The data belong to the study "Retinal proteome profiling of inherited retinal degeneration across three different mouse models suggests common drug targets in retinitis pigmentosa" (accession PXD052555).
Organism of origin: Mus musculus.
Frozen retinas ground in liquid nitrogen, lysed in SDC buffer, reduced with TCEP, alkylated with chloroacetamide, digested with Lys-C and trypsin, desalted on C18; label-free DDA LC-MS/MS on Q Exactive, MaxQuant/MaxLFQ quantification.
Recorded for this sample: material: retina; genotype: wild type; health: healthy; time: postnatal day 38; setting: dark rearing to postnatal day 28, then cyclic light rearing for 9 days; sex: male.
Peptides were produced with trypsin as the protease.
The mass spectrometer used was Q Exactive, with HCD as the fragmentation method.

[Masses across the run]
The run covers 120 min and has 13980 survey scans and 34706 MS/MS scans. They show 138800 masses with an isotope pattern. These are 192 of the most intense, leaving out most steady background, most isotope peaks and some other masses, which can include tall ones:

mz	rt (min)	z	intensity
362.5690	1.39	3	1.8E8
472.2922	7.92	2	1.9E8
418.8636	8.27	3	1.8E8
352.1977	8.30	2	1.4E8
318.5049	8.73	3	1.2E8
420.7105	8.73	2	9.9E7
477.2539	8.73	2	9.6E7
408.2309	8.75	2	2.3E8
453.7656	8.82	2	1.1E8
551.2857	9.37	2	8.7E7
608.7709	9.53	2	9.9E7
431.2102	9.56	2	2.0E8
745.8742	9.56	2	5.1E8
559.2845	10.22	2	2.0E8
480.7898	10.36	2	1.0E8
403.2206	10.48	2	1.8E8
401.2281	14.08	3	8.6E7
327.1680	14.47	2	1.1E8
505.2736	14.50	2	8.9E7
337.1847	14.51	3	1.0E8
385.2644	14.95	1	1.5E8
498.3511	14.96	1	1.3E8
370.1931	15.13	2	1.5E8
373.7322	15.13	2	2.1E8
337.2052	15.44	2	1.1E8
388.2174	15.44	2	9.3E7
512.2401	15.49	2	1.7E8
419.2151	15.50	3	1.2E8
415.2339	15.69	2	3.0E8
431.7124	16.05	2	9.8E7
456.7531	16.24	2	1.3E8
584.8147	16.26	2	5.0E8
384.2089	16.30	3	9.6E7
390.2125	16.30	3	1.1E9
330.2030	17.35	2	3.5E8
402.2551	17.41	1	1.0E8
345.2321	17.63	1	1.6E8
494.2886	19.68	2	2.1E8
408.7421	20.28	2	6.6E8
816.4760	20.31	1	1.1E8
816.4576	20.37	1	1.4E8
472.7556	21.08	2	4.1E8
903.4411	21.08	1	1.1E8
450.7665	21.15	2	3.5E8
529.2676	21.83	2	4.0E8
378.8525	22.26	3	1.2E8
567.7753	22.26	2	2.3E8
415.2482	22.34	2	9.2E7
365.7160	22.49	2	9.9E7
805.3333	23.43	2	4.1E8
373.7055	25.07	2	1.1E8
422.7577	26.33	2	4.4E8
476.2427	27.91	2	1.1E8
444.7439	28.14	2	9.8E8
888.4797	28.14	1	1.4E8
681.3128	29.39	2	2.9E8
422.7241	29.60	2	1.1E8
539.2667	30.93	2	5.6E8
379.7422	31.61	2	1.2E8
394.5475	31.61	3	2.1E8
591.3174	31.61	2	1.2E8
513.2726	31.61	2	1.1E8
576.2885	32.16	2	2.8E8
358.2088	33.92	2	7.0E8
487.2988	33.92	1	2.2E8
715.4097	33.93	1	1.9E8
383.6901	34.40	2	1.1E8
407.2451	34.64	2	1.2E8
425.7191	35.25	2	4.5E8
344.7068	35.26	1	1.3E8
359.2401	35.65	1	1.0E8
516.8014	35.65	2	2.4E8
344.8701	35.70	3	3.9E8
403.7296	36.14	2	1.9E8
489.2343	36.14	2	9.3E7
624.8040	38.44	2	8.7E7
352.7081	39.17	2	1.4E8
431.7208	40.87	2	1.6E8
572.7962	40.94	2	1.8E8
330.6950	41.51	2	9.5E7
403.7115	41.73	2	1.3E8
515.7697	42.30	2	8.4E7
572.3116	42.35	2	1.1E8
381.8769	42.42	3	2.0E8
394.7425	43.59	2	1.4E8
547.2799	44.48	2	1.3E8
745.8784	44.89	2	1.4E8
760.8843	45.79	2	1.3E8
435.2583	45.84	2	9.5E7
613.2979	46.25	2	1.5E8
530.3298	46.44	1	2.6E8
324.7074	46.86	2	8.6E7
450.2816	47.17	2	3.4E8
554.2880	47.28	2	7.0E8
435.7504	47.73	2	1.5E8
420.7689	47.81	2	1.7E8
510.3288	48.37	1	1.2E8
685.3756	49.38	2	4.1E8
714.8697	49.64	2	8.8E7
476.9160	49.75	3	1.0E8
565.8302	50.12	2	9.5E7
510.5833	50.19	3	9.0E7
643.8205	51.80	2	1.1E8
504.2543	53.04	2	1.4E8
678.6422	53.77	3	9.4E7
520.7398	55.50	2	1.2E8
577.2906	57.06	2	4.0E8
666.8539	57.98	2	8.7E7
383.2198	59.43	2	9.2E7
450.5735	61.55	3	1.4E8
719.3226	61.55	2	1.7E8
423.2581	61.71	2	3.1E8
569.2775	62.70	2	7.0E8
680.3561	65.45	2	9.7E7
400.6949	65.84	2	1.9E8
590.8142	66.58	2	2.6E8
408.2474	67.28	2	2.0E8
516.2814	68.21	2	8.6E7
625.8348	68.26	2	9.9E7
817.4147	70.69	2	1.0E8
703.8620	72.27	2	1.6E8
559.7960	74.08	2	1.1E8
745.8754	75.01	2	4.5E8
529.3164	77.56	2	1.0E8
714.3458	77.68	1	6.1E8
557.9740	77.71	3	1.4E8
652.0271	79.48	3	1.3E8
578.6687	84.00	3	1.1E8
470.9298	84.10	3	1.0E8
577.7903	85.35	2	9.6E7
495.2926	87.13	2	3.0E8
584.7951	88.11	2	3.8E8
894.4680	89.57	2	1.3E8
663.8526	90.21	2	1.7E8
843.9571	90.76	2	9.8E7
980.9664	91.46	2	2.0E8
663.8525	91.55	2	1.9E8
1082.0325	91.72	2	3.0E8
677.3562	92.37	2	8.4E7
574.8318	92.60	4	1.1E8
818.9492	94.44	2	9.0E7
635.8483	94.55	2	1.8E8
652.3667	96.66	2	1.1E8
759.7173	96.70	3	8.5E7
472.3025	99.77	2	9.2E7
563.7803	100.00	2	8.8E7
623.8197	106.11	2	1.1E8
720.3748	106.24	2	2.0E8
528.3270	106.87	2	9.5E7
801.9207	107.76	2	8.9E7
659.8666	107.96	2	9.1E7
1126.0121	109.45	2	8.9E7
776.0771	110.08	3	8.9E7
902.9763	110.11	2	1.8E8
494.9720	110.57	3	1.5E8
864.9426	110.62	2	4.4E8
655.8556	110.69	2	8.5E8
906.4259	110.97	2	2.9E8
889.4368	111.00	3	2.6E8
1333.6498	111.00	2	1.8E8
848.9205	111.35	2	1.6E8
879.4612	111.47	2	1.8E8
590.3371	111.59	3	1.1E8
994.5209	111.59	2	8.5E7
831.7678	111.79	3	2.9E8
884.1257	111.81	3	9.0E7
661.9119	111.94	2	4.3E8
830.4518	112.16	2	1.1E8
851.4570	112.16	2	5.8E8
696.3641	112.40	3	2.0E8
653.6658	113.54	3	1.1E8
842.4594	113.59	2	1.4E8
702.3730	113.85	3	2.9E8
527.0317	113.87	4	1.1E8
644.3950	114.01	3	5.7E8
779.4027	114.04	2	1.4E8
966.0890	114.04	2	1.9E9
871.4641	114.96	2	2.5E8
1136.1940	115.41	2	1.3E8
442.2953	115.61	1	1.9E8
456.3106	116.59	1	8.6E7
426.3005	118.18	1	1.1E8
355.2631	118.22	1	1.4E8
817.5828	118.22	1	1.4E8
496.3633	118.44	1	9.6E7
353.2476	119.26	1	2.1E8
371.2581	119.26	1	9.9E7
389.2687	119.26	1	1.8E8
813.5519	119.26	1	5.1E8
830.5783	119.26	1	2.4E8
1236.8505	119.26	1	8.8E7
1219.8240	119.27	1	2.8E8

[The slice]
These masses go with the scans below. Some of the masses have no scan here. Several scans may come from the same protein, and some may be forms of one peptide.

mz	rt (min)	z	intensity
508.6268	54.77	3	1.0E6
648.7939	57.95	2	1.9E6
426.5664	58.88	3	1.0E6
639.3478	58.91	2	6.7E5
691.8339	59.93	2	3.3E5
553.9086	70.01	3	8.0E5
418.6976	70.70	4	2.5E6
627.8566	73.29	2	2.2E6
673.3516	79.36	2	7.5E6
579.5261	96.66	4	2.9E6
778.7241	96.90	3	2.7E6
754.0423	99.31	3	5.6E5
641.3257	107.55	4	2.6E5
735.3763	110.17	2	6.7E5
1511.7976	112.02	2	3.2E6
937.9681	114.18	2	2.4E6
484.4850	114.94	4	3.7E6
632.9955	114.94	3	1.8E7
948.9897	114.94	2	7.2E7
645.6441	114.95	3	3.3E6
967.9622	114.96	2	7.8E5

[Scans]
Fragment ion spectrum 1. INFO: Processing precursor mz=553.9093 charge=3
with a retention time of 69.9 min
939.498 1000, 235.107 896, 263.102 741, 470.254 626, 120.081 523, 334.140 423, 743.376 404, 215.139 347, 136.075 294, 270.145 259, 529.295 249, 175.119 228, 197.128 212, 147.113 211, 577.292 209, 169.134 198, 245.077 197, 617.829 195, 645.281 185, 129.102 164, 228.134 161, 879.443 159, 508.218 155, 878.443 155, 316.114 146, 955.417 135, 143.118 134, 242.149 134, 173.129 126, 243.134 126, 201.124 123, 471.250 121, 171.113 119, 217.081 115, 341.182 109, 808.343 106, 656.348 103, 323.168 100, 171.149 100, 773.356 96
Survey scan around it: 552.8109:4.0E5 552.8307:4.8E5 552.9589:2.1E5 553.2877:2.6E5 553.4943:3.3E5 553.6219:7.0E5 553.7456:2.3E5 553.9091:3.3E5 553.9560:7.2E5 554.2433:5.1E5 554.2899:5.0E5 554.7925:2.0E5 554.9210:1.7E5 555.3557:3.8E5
Sequence: LEDEAFFYHSNC[Carbamidomethyl]K - very high, 99%
Protein: Thymocyte nuclear protein 1 (Thyn1, Q91YJ3)
Annotated peaks: 120.081: imm(F), 129.102: y(1)-H2O, 136.075: imm(Y), 147.113: y(1), 215.139: a(2), 243.134: b(2), 316.114: internal DEA, 508.218: y(4), 645.281: y(5), 808.343: y(6), 955.417: y(7)
Probably mixed in: DFAVSTVPVSGSSHLR, charge 3, m/z 553.62; its peaks: 175.119: y(1), 263.102: b(2), 334.140: b(3), 656.348: y(6), 743.376: y(7), 939.498: y(9)

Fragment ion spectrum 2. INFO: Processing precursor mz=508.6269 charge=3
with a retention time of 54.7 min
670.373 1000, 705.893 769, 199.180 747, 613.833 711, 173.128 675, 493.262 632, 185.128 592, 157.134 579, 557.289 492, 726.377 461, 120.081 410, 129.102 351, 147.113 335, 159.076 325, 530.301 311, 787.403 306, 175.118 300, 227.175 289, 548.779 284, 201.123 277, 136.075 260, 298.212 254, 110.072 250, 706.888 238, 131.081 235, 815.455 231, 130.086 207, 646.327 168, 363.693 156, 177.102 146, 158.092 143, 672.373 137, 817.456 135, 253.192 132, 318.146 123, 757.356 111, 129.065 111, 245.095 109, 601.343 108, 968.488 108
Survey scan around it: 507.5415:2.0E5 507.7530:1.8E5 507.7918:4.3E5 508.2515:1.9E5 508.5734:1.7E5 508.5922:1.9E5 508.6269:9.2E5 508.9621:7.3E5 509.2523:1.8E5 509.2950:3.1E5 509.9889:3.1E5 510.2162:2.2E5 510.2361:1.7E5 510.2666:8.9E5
Sequence: LALIQPSRDQVQR - very high, 99%
Protein: Phosphoserine phosphatase (Psph, Q99LS3)
Annotated peaks: 157.134: a(2), 158.092: y(1)-NH3, 175.118: y(1), 185.128: b(2), 298.212: b(3), 493.262: y(8)^2, 530.301: y(4), 548.779: y(9)-NH3^2, 557.289: y(9)^2, 613.833: y(10)^2, 670.373: y(11)^2, 705.893: y(12)^2, 968.488: y(8)-NH3
Probably mixed in: LLDAAGANLR, charge 2, m/z 507.29; its peaks: 227.175: b(2), 601.343: y(6), 672.373: y(7), 726.377: b(8), 787.403: y(8)

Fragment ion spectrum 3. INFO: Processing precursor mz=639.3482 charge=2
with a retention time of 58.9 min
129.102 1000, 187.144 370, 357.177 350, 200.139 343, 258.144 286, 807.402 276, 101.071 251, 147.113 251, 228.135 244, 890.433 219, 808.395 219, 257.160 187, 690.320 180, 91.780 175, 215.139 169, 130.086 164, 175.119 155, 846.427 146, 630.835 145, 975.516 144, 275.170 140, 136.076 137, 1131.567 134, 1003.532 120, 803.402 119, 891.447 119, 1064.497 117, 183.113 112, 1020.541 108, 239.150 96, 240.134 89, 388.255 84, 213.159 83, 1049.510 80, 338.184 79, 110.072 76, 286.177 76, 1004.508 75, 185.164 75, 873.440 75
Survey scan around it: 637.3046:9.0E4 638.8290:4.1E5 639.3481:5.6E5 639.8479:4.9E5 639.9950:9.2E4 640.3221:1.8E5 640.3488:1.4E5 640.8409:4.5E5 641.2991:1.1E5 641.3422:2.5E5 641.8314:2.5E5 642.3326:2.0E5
Sequence: RFDEAALSIQK - very high, 99%
Protein: Gamma-soluble NSF attachment protein (Napg, Q9CWZ7)
Annotated peaks: 101.071: imm(Q), 129.102: y(1)-H2O, 130.086: y(1)-NH3, 147.113: y(1), 257.160: y(2)-H2O, 258.144: y(2)-NH3, 275.170: y(2), 286.177: y(5)-NH3^2, 388.255: y(3), 630.835: prec-NH3^2, 690.320: b(6), 803.402: b(7), 890.433: b(8), 1131.567: b(10)

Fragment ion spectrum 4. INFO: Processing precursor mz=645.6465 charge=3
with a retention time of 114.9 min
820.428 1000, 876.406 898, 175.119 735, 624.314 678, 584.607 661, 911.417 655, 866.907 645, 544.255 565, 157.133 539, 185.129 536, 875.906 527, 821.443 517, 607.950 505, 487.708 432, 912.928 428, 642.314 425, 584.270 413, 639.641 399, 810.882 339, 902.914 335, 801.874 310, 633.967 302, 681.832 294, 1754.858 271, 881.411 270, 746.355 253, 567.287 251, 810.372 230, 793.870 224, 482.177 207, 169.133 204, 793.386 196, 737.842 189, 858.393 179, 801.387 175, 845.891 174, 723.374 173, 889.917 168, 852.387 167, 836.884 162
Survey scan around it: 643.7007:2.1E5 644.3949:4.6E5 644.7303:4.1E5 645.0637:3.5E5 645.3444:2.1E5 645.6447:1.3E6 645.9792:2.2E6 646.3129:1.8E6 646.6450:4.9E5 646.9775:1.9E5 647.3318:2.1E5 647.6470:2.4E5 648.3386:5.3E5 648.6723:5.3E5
Sequence: LAMQEFMILPVGASSFR and a potassium ion in place of a proton (+37.956 Da), position not fixed by the fragments - high, 90%
Protein: Alpha-enolase (Eno1, P17182)
Annotated peaks: 157.133: a(2), 175.119: y(1), 185.129: b(2), 567.287: y(5), 584.270: y(15)^3, 584.607: y(15)^3 iso1, 607.950: y(16)^3, 624.314: y(6), 639.641: prec-H2O^3, 723.374: y(7), 737.842: y(13)-NH3^2, 746.355: y(13)^2, 801.387: y(14)-H2O^2, 801.874: y(14)-NH3^2, 810.372: y(14)^2, 820.428: y(8), 866.907: y(15)-H2O^2, 875.906: y(15)^2, 876.406: y(15)^2 iso1, 902.914: y(16)-NH3^2, 911.417: y(16)^2

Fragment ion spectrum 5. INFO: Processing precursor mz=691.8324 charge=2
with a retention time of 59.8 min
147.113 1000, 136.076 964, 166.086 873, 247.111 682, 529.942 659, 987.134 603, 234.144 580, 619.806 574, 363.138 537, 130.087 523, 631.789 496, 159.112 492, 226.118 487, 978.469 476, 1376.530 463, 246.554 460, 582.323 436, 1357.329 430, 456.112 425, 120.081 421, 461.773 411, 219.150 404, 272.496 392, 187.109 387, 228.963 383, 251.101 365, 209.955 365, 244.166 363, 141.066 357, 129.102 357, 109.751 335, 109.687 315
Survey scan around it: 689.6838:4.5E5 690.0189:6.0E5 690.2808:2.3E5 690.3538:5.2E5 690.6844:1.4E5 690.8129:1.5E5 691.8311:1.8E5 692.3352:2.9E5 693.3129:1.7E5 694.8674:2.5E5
Sequence: no reliable match

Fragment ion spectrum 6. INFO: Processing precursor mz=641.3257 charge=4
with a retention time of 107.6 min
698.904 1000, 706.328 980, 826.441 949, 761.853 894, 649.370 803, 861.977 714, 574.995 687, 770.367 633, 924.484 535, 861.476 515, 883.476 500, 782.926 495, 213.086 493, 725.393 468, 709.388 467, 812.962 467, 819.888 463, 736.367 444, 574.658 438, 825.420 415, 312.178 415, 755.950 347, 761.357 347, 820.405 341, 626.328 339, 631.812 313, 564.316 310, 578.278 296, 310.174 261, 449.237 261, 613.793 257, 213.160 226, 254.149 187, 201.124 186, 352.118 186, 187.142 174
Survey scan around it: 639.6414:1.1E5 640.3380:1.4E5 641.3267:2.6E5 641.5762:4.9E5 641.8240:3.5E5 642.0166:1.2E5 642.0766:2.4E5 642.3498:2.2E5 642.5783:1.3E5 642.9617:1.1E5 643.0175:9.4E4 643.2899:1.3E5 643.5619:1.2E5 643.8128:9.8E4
Sequence: AGAPPGLFNVVQGGAATGQFLC[Carbamidomethyl]HHR - high, 90%
Protein: 4-trimethylaminobutyraldehyde dehydrogenase (Aldh9a1, Q9JLJ2)
Annotated peaks: 312.178: y(2), 449.237: y(3), 564.316: b(7), 578.278: y(9)^2, 613.793: y(10)^2, 626.328: internal PPGLFN, 706.328: y(13)^2, 761.357: y(14)-H2O^2, 761.853: y(14)-NH3^2, 770.367: y(14)^2, 819.888: y(15)^2, 825.420: b(9), 924.484: b(10)

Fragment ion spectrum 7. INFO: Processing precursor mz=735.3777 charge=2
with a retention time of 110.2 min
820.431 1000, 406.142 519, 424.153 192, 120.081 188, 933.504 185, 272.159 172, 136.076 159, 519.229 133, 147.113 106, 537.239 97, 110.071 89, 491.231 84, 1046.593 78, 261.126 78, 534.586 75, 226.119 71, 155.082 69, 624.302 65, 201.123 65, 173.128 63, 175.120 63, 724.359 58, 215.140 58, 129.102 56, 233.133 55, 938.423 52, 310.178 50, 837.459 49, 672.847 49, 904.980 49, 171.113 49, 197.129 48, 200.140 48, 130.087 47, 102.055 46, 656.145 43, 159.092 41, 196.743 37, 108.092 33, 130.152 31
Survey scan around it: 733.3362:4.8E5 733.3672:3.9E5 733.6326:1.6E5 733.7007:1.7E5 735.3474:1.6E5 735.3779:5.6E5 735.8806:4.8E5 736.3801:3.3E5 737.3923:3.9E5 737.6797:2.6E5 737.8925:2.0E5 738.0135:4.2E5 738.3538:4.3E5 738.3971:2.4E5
Against scan 4, this peptide measures about 465.18 Da lighter. Shared peaks include scan 4's y(1), y(6) and y(8).
Sequence: EFM[Oxidation]ILPVGASSFR - high, 85%
Protein: Alpha-enolase (Eno1, P17182)
Annotated peaks: 102.055: a(1), 120.081: imm(F), 175.120: y(1), 197.129: internal PV, 233.133: internal M[Oxidation]I-CO, 261.126: internal M[Oxidation]I, 406.142: b(3)-H2O, 424.153: b(3), 519.229: b(4)-H2O, 537.239: b(4), 624.302: y(6), 820.431: y(8), 933.504: y(9), 1046.593: y(10)

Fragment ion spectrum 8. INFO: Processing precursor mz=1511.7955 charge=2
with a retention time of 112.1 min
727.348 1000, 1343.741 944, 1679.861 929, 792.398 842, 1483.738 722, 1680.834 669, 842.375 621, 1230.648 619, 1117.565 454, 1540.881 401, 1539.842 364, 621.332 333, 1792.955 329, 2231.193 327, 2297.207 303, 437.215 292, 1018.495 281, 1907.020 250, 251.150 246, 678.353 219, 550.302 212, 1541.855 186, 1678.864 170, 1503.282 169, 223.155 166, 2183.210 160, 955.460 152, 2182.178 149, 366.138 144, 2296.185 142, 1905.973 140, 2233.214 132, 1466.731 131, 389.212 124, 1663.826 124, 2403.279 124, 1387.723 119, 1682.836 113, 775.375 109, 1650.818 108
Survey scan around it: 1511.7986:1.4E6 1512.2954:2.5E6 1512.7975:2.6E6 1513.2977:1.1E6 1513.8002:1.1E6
Sequence: HIADLAGNPEVILPVPAFNVIN[Deamidated]GGSHAGNK - very high, 99%
Protein: Alpha-enolase (Eno1, P17182)
Annotated peaks: 223.155: a(2), 251.150: b(2), 389.212: y(4), 437.215: b(4), 550.302: b(5), 621.332: b(6), 678.353: b(7), 727.348: y(8), 775.375: b(8)-NH3, 792.398: b(8), 842.375: y(9), 955.460: y(10), 1018.495: b(10), 1117.565: b(11), 1230.648: b(12), 1343.741: b(13), 1466.731: y(15)-NH3, 1483.738: y(15), 1503.282: prec-NH3^2, 1539.842: b(15), 1679.861: y(17), 1792.955: y(18), 2231.193: y(22)

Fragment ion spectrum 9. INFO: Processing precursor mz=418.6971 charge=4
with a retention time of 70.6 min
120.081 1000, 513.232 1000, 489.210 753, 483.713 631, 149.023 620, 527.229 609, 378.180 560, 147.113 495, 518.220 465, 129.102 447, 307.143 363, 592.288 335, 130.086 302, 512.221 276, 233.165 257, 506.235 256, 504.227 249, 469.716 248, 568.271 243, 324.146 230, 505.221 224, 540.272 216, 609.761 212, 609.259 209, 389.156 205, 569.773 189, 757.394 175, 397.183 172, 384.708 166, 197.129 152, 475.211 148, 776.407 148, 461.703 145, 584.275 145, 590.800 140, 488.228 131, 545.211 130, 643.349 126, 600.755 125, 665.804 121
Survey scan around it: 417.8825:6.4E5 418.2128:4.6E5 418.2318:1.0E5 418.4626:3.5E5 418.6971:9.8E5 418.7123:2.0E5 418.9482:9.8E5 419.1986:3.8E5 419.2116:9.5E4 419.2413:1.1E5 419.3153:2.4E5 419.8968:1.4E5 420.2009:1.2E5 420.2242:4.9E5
Sequence: VNQIGSVTESLQAC[Carbamidomethyl]K plus a calcium ion in place of two protons (+37.947 Da), site not determined - very low, 20%; alternatively VNQIGSVTESIQAC[Carbamidomethyl]K + a calcium ion in place of two protons (+37.947 Da) (site open) - very low, 20%
The sequence fits with Ile and with Leu.
Protein: Alpha-enolase (Eno1, P17182) (or a close relative), if the peptide is right
Annotated peaks for the first candidate: 129.102: y(1)-H2O, 130.086: y(1)-NH3, 147.113: y(1), 307.143: y(2), 378.180: y(3), 488.228: y(4)-H2O, 489.210: y(4)-NH3, 506.235: y(4), 609.259: y(11)^2, 609.761: y(11)^2 iso1, 665.804: y(12)^2

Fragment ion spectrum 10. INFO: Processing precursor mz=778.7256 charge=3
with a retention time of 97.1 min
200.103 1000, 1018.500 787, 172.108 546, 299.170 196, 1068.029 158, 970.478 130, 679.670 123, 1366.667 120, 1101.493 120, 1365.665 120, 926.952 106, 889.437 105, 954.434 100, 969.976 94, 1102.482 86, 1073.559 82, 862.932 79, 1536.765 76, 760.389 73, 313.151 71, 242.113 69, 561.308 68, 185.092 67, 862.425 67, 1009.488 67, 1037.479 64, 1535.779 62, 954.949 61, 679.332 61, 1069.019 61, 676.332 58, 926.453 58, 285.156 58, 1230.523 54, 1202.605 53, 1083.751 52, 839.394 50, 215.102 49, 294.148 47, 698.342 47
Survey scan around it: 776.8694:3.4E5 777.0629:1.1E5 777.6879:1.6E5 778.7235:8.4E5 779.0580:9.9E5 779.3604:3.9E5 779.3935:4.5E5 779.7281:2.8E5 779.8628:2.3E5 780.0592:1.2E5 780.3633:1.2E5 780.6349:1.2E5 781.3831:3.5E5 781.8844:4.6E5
Sequence: [Carbamidomethyl]-AAVPSGASTGIYEALELRDNDK - moderate, 70%
Protein: Alpha-enolase (Eno1, P17182), if the peptide is right
Annotated peaks: 172.108: a(2), 185.092: internal PS, 200.103: b(2), 242.113: internal PSG, 299.170: b(3), 313.151: internal PSGA, 679.332: y(19)^3, 679.670: y(19)^3 iso1, 698.342: b(8), 760.389: y(6), 862.425: y(15)^2, 862.932: y(15)^2 iso1, 889.437: y(7), 926.453: y(17)^2, 926.952: y(17)^2 iso1, 969.976: y(18)^2, 970.478: y(18)^2 iso1, 1009.488: y(19)-H2O^2, 1018.500: y(19)^2, 1068.029: y(20)^2, 1073.559: y(9), 1202.605: y(10), 1365.665: y(11), 1366.667: y(11) iso1, 1535.779: y(13)

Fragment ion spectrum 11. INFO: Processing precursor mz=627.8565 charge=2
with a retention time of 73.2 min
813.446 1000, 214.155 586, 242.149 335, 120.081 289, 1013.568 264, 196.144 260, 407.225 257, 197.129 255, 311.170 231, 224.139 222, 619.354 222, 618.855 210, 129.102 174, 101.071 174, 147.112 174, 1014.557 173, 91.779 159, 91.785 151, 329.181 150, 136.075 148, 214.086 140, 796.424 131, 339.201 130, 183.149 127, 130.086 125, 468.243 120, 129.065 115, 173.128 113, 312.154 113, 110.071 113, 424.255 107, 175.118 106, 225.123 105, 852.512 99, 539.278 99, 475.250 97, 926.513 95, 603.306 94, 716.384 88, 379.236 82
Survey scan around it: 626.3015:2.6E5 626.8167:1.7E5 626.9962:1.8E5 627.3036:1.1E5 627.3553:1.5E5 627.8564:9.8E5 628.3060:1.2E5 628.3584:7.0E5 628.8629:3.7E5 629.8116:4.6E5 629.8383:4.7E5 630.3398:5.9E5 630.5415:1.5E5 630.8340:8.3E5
Sequence: QLSLPLQEAQK - very high, 99%
Protein: AP-2 complex subunit alpha-1 (Ap2a1, P17426)
Annotated peaks: 101.071: a(1), 129.102: y(1)-H2O, 130.086: y(1)-NH3, 147.112: y(1), 214.155: a(2), 224.139: b(2)-H2O, 225.123: b(2)-NH3, 242.149: b(2), 311.170: b(3)-H2O, 312.154: b(3)-NH3, 329.181: b(3), 339.201: internal PLQ, 407.225: y(7)^2, 424.255: b(4)-H2O, 468.243: internal PLQE, 475.250: y(4), 539.278: internal PLQEA, 603.306: y(5), 618.855: prec-H2O^2, 619.354: prec-H2O^2 iso1, 716.384: y(6), 796.424: y(7)-NH3, 813.446: y(7), 1013.568: y(9)

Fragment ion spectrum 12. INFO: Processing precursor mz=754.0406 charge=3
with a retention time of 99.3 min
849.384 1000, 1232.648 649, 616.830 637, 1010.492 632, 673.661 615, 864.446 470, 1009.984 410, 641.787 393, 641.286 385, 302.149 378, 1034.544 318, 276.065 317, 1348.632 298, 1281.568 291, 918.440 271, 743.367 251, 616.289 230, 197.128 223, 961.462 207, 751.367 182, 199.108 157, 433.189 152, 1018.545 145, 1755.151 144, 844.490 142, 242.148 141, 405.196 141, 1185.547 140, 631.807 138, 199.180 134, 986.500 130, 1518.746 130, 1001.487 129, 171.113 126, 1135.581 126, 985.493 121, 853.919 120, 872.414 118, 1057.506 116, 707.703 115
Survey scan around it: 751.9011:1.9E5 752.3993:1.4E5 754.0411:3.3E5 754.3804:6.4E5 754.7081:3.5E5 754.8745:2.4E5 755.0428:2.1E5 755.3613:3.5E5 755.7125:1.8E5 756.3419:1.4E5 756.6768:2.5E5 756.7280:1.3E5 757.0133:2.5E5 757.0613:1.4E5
Sequence: AAVPSGASTGIYEALELRDN[Ammonia-loss]DK - very low, 35%
Protein: Alpha-enolase (Eno1, P17182), if the peptide is right
Annotated peaks: 242.148: b(3), 673.661: y(19)^3, 743.367: y(6), 751.367: y(13)-NH3^2, 853.919: y(15)^2, 872.414: y(7), 961.462: y(18)^2, 985.493: y(8), 986.500: y(8) iso1, 1001.487: y(19)-NH3^2, 1009.984: y(19)^2, 1010.492: y(19)^2 iso1, 1057.506: b(21)^2, 1348.632: y(11), 1518.746: y(13)

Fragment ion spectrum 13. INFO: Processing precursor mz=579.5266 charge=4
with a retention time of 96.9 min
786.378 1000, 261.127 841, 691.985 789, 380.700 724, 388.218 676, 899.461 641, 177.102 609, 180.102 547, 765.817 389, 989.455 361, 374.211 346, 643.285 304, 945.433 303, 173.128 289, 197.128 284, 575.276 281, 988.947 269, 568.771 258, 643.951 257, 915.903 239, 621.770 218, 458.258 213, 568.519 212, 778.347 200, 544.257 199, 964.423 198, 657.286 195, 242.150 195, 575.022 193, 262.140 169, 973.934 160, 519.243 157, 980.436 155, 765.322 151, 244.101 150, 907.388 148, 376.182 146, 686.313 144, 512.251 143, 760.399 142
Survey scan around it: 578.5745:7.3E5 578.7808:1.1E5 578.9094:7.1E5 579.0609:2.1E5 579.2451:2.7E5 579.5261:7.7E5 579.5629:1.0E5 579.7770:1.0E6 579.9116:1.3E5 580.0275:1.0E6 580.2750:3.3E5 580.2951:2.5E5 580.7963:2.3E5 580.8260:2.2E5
Sequence: AAVPSGASTGIYEALELRDNDK + a calcium ion in place of two protons (+37.947 Da) (site open) - low, 40%
Protein: Alpha-enolase (Eno1, P17182), if the peptide is right
Annotated peaks: 242.150: b(3), 262.140: y(2), 376.182: y(3), 380.700: y(6)^2, 519.243: y(19)^4, 575.022: prec-H2O^4, 575.276: prec-NH3^4, 691.985: y(19)^3, 760.399: y(6), 945.433: y(17)^2, 980.436: y(18)-NH3^2, 988.947: y(18)^2, 989.455: y(18)^2 iso1

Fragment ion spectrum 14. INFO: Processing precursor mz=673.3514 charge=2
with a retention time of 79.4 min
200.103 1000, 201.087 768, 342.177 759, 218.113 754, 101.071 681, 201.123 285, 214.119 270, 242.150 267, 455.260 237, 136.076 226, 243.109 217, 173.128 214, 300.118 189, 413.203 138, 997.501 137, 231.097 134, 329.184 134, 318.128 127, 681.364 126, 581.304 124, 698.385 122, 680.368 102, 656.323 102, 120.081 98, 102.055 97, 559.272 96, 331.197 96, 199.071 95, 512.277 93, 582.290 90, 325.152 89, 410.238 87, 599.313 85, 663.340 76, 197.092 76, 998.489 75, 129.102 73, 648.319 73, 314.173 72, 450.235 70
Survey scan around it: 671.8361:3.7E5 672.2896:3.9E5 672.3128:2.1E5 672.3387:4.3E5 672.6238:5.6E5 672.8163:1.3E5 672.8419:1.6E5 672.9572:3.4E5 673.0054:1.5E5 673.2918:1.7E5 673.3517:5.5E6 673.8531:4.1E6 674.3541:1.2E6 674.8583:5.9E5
Sequence: VNQIGSVTESLQA - low, 50%; alternatively VNQIGSVTESIQA - low, 50%
The sequence fits with Ile and with Leu.
Protein: Alpha-enolase (Eno1, P17182) (or a close relative)
Annotated peaks for the first candidate: 101.071: imm(Q), 102.055: imm(E), 173.128: internal VT-CO, 197.092: b(2)-NH3, 200.103: y(2)-H2O, 201.087: y(2)-NH3, 201.123: internal VT, 214.119: b(2), 218.113: y(2), 231.097: internal TE, 242.150: internal QI, 243.109: internal NQ, 300.118: internal TES-H2O, 314.173: y(3)-NH3, 318.128: internal TES, 325.152: b(3)-NH3, 329.184: internal SLQ, 331.197: y(3), 342.177: b(3), 455.260: b(4), 512.277: b(5), 581.304: b(6)-H2O, 582.290: b(6)-NH3, 599.313: b(6), 648.319: y(6), 680.368: b(7)-H2O, 698.385: b(7), 997.501: b(10)-H2O

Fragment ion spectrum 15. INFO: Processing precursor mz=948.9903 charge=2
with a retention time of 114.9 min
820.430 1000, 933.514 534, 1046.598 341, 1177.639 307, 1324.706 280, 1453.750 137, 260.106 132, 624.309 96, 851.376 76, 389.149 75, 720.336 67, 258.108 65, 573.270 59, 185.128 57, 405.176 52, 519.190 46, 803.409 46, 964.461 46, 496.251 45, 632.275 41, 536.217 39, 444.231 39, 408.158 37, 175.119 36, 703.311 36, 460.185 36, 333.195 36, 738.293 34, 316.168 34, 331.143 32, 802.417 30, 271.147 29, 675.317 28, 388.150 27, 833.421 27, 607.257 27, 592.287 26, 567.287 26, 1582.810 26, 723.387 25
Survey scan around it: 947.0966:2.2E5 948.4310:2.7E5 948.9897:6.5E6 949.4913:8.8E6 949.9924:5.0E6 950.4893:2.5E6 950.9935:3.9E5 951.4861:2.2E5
Compared with scan 4, the neutral mass is about 37.95 Da lighter. Shared peaks include scan 4's b(2), y(1), y(5), y(6) and y(8).
Sequence: LAMQEFMILPVGASSFR - very high, 99%
Protein: Alpha-enolase (Eno1, P17182)
Annotated peaks: 175.119: y(1), 185.128: b(2), 258.108: internal QE, 260.106: internal MQ, 316.168: b(3), 331.143: internal AMQ, 389.149: internal MQE, 405.176: internal QEF, 408.158: internal EFM, 444.231: b(4), 460.185: internal AMQE, 496.251: y(4), 536.217: internal MQEF, 567.287: y(5), 573.270: b(5), 624.309: y(6), 703.311: b(6)-NH3, 720.336: b(6), 802.417: y(8)-H2O, 803.409: y(8)-NH3, 820.430: y(8), 851.376: b(7), 933.514: y(9), 964.461: b(8), 1046.598: y(10), 1177.639: y(11), 1324.706: y(12), 1453.750: y(13)

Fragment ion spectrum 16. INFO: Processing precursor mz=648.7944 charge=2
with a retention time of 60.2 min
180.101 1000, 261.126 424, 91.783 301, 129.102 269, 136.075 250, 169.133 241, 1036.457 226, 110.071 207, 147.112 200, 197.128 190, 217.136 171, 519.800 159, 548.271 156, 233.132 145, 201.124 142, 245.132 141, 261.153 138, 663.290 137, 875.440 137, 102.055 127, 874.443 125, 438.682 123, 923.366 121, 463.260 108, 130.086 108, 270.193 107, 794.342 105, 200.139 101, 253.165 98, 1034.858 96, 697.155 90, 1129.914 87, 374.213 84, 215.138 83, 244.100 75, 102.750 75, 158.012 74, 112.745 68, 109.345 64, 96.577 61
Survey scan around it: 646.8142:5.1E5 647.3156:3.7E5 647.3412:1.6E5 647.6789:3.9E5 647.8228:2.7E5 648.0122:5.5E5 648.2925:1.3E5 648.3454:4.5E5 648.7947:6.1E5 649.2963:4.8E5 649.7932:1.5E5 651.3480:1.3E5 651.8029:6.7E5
Sequence: LM[Oxidation]IEMDGTENK - very high, 99%
Protein: Alpha-enolase (Eno1, P17182)
Annotated peaks: 102.055: imm(E), 129.102: y(1)-H2O, 130.086: y(1)-NH3, 147.112: y(1), 197.128: b(2)-CH4SO, 233.132: a(2), 261.126: b(2), 261.153: y(2), 374.213: b(3), 548.271: y(5), 663.290: y(6), 794.342: y(7), 923.366: y(8), 1036.457: y(9)

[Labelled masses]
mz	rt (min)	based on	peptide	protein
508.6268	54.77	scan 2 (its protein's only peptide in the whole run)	LALIQPSRDQVQR	Psph (rests on one peptide)
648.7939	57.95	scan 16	LM[Oxidation]IEMDGTENK	Eno1
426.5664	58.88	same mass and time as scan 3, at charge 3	RFDEAALSIQK	Napg
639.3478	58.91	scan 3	RFDEAALSIQK	Napg
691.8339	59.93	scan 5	unknown	-
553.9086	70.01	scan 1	LEDEAFFYHSNC[Carbamidomethyl]K	Thyn1
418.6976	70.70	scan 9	VNQIGSVTESLQAC[Carbamidomethyl]K with a calcium ion in place of two protons (+37.947 Da) (unlocalised) (only a guess)	Eno1 (or a close relative), if the peptide is right
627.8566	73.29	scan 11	QLSLPLQEAQK	Ap2a1
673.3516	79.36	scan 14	VNQIGSVTESLQA (I or L uncertain)	Eno1 (or a close relative)
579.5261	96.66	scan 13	AAVPSGASTGIYEALELRDNDK + a calcium ion in place of two protons (+37.947 Da) (site open) (only a guess)	Eno1, if the peptide is right
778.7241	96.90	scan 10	[Carbamidomethyl]-AAVPSGASTGIYEALELRDNDK (uncertain)	Eno1, if the peptide is right
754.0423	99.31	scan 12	AAVPSGASTGIYEALELRDN[Ammonia-loss]DK (only a guess)	Eno1, if the peptide is right
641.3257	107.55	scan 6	AGAPPGLFNVVQGGAATGQFLC[Carbamidomethyl]HHR	Aldh9a1
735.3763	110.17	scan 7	EFM[Oxidation]ILPVGASSFR	Eno1
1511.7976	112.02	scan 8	HIADLAGNPEVILPVPAFNVIN[Deamidated]GGSHAGNK	Eno1
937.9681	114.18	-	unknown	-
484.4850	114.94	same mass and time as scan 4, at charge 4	LAMQEFMILPVGASSFR plus a potassium ion in place of a proton (+37.956 Da), site not determined	Eno1
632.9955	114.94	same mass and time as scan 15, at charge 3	LAMQEFMILPVGASSFR	Eno1
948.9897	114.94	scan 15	LAMQEFMILPVGASSFR	Eno1
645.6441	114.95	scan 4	LAMQEFMILPVGASSFR and a potassium ion in place of a proton (+37.956 Da), position not fixed by the fragments	Eno1
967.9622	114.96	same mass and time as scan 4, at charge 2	LAMQEFMILPVGASSFR with a potassium ion in place of a proton (+37.956 Da); the site is not settled	Eno1

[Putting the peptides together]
- Scans 4, 7, 8, 14, 15 and 16: 5 peptides of Alpha-enolase (Eno1, P17182). These scans cover residues 93-103, 133-179 and 344-356 of its 434 residues. 1 of the peptides could also come from a close relative. Scans 9, 10, 12 and 13 may belong here too.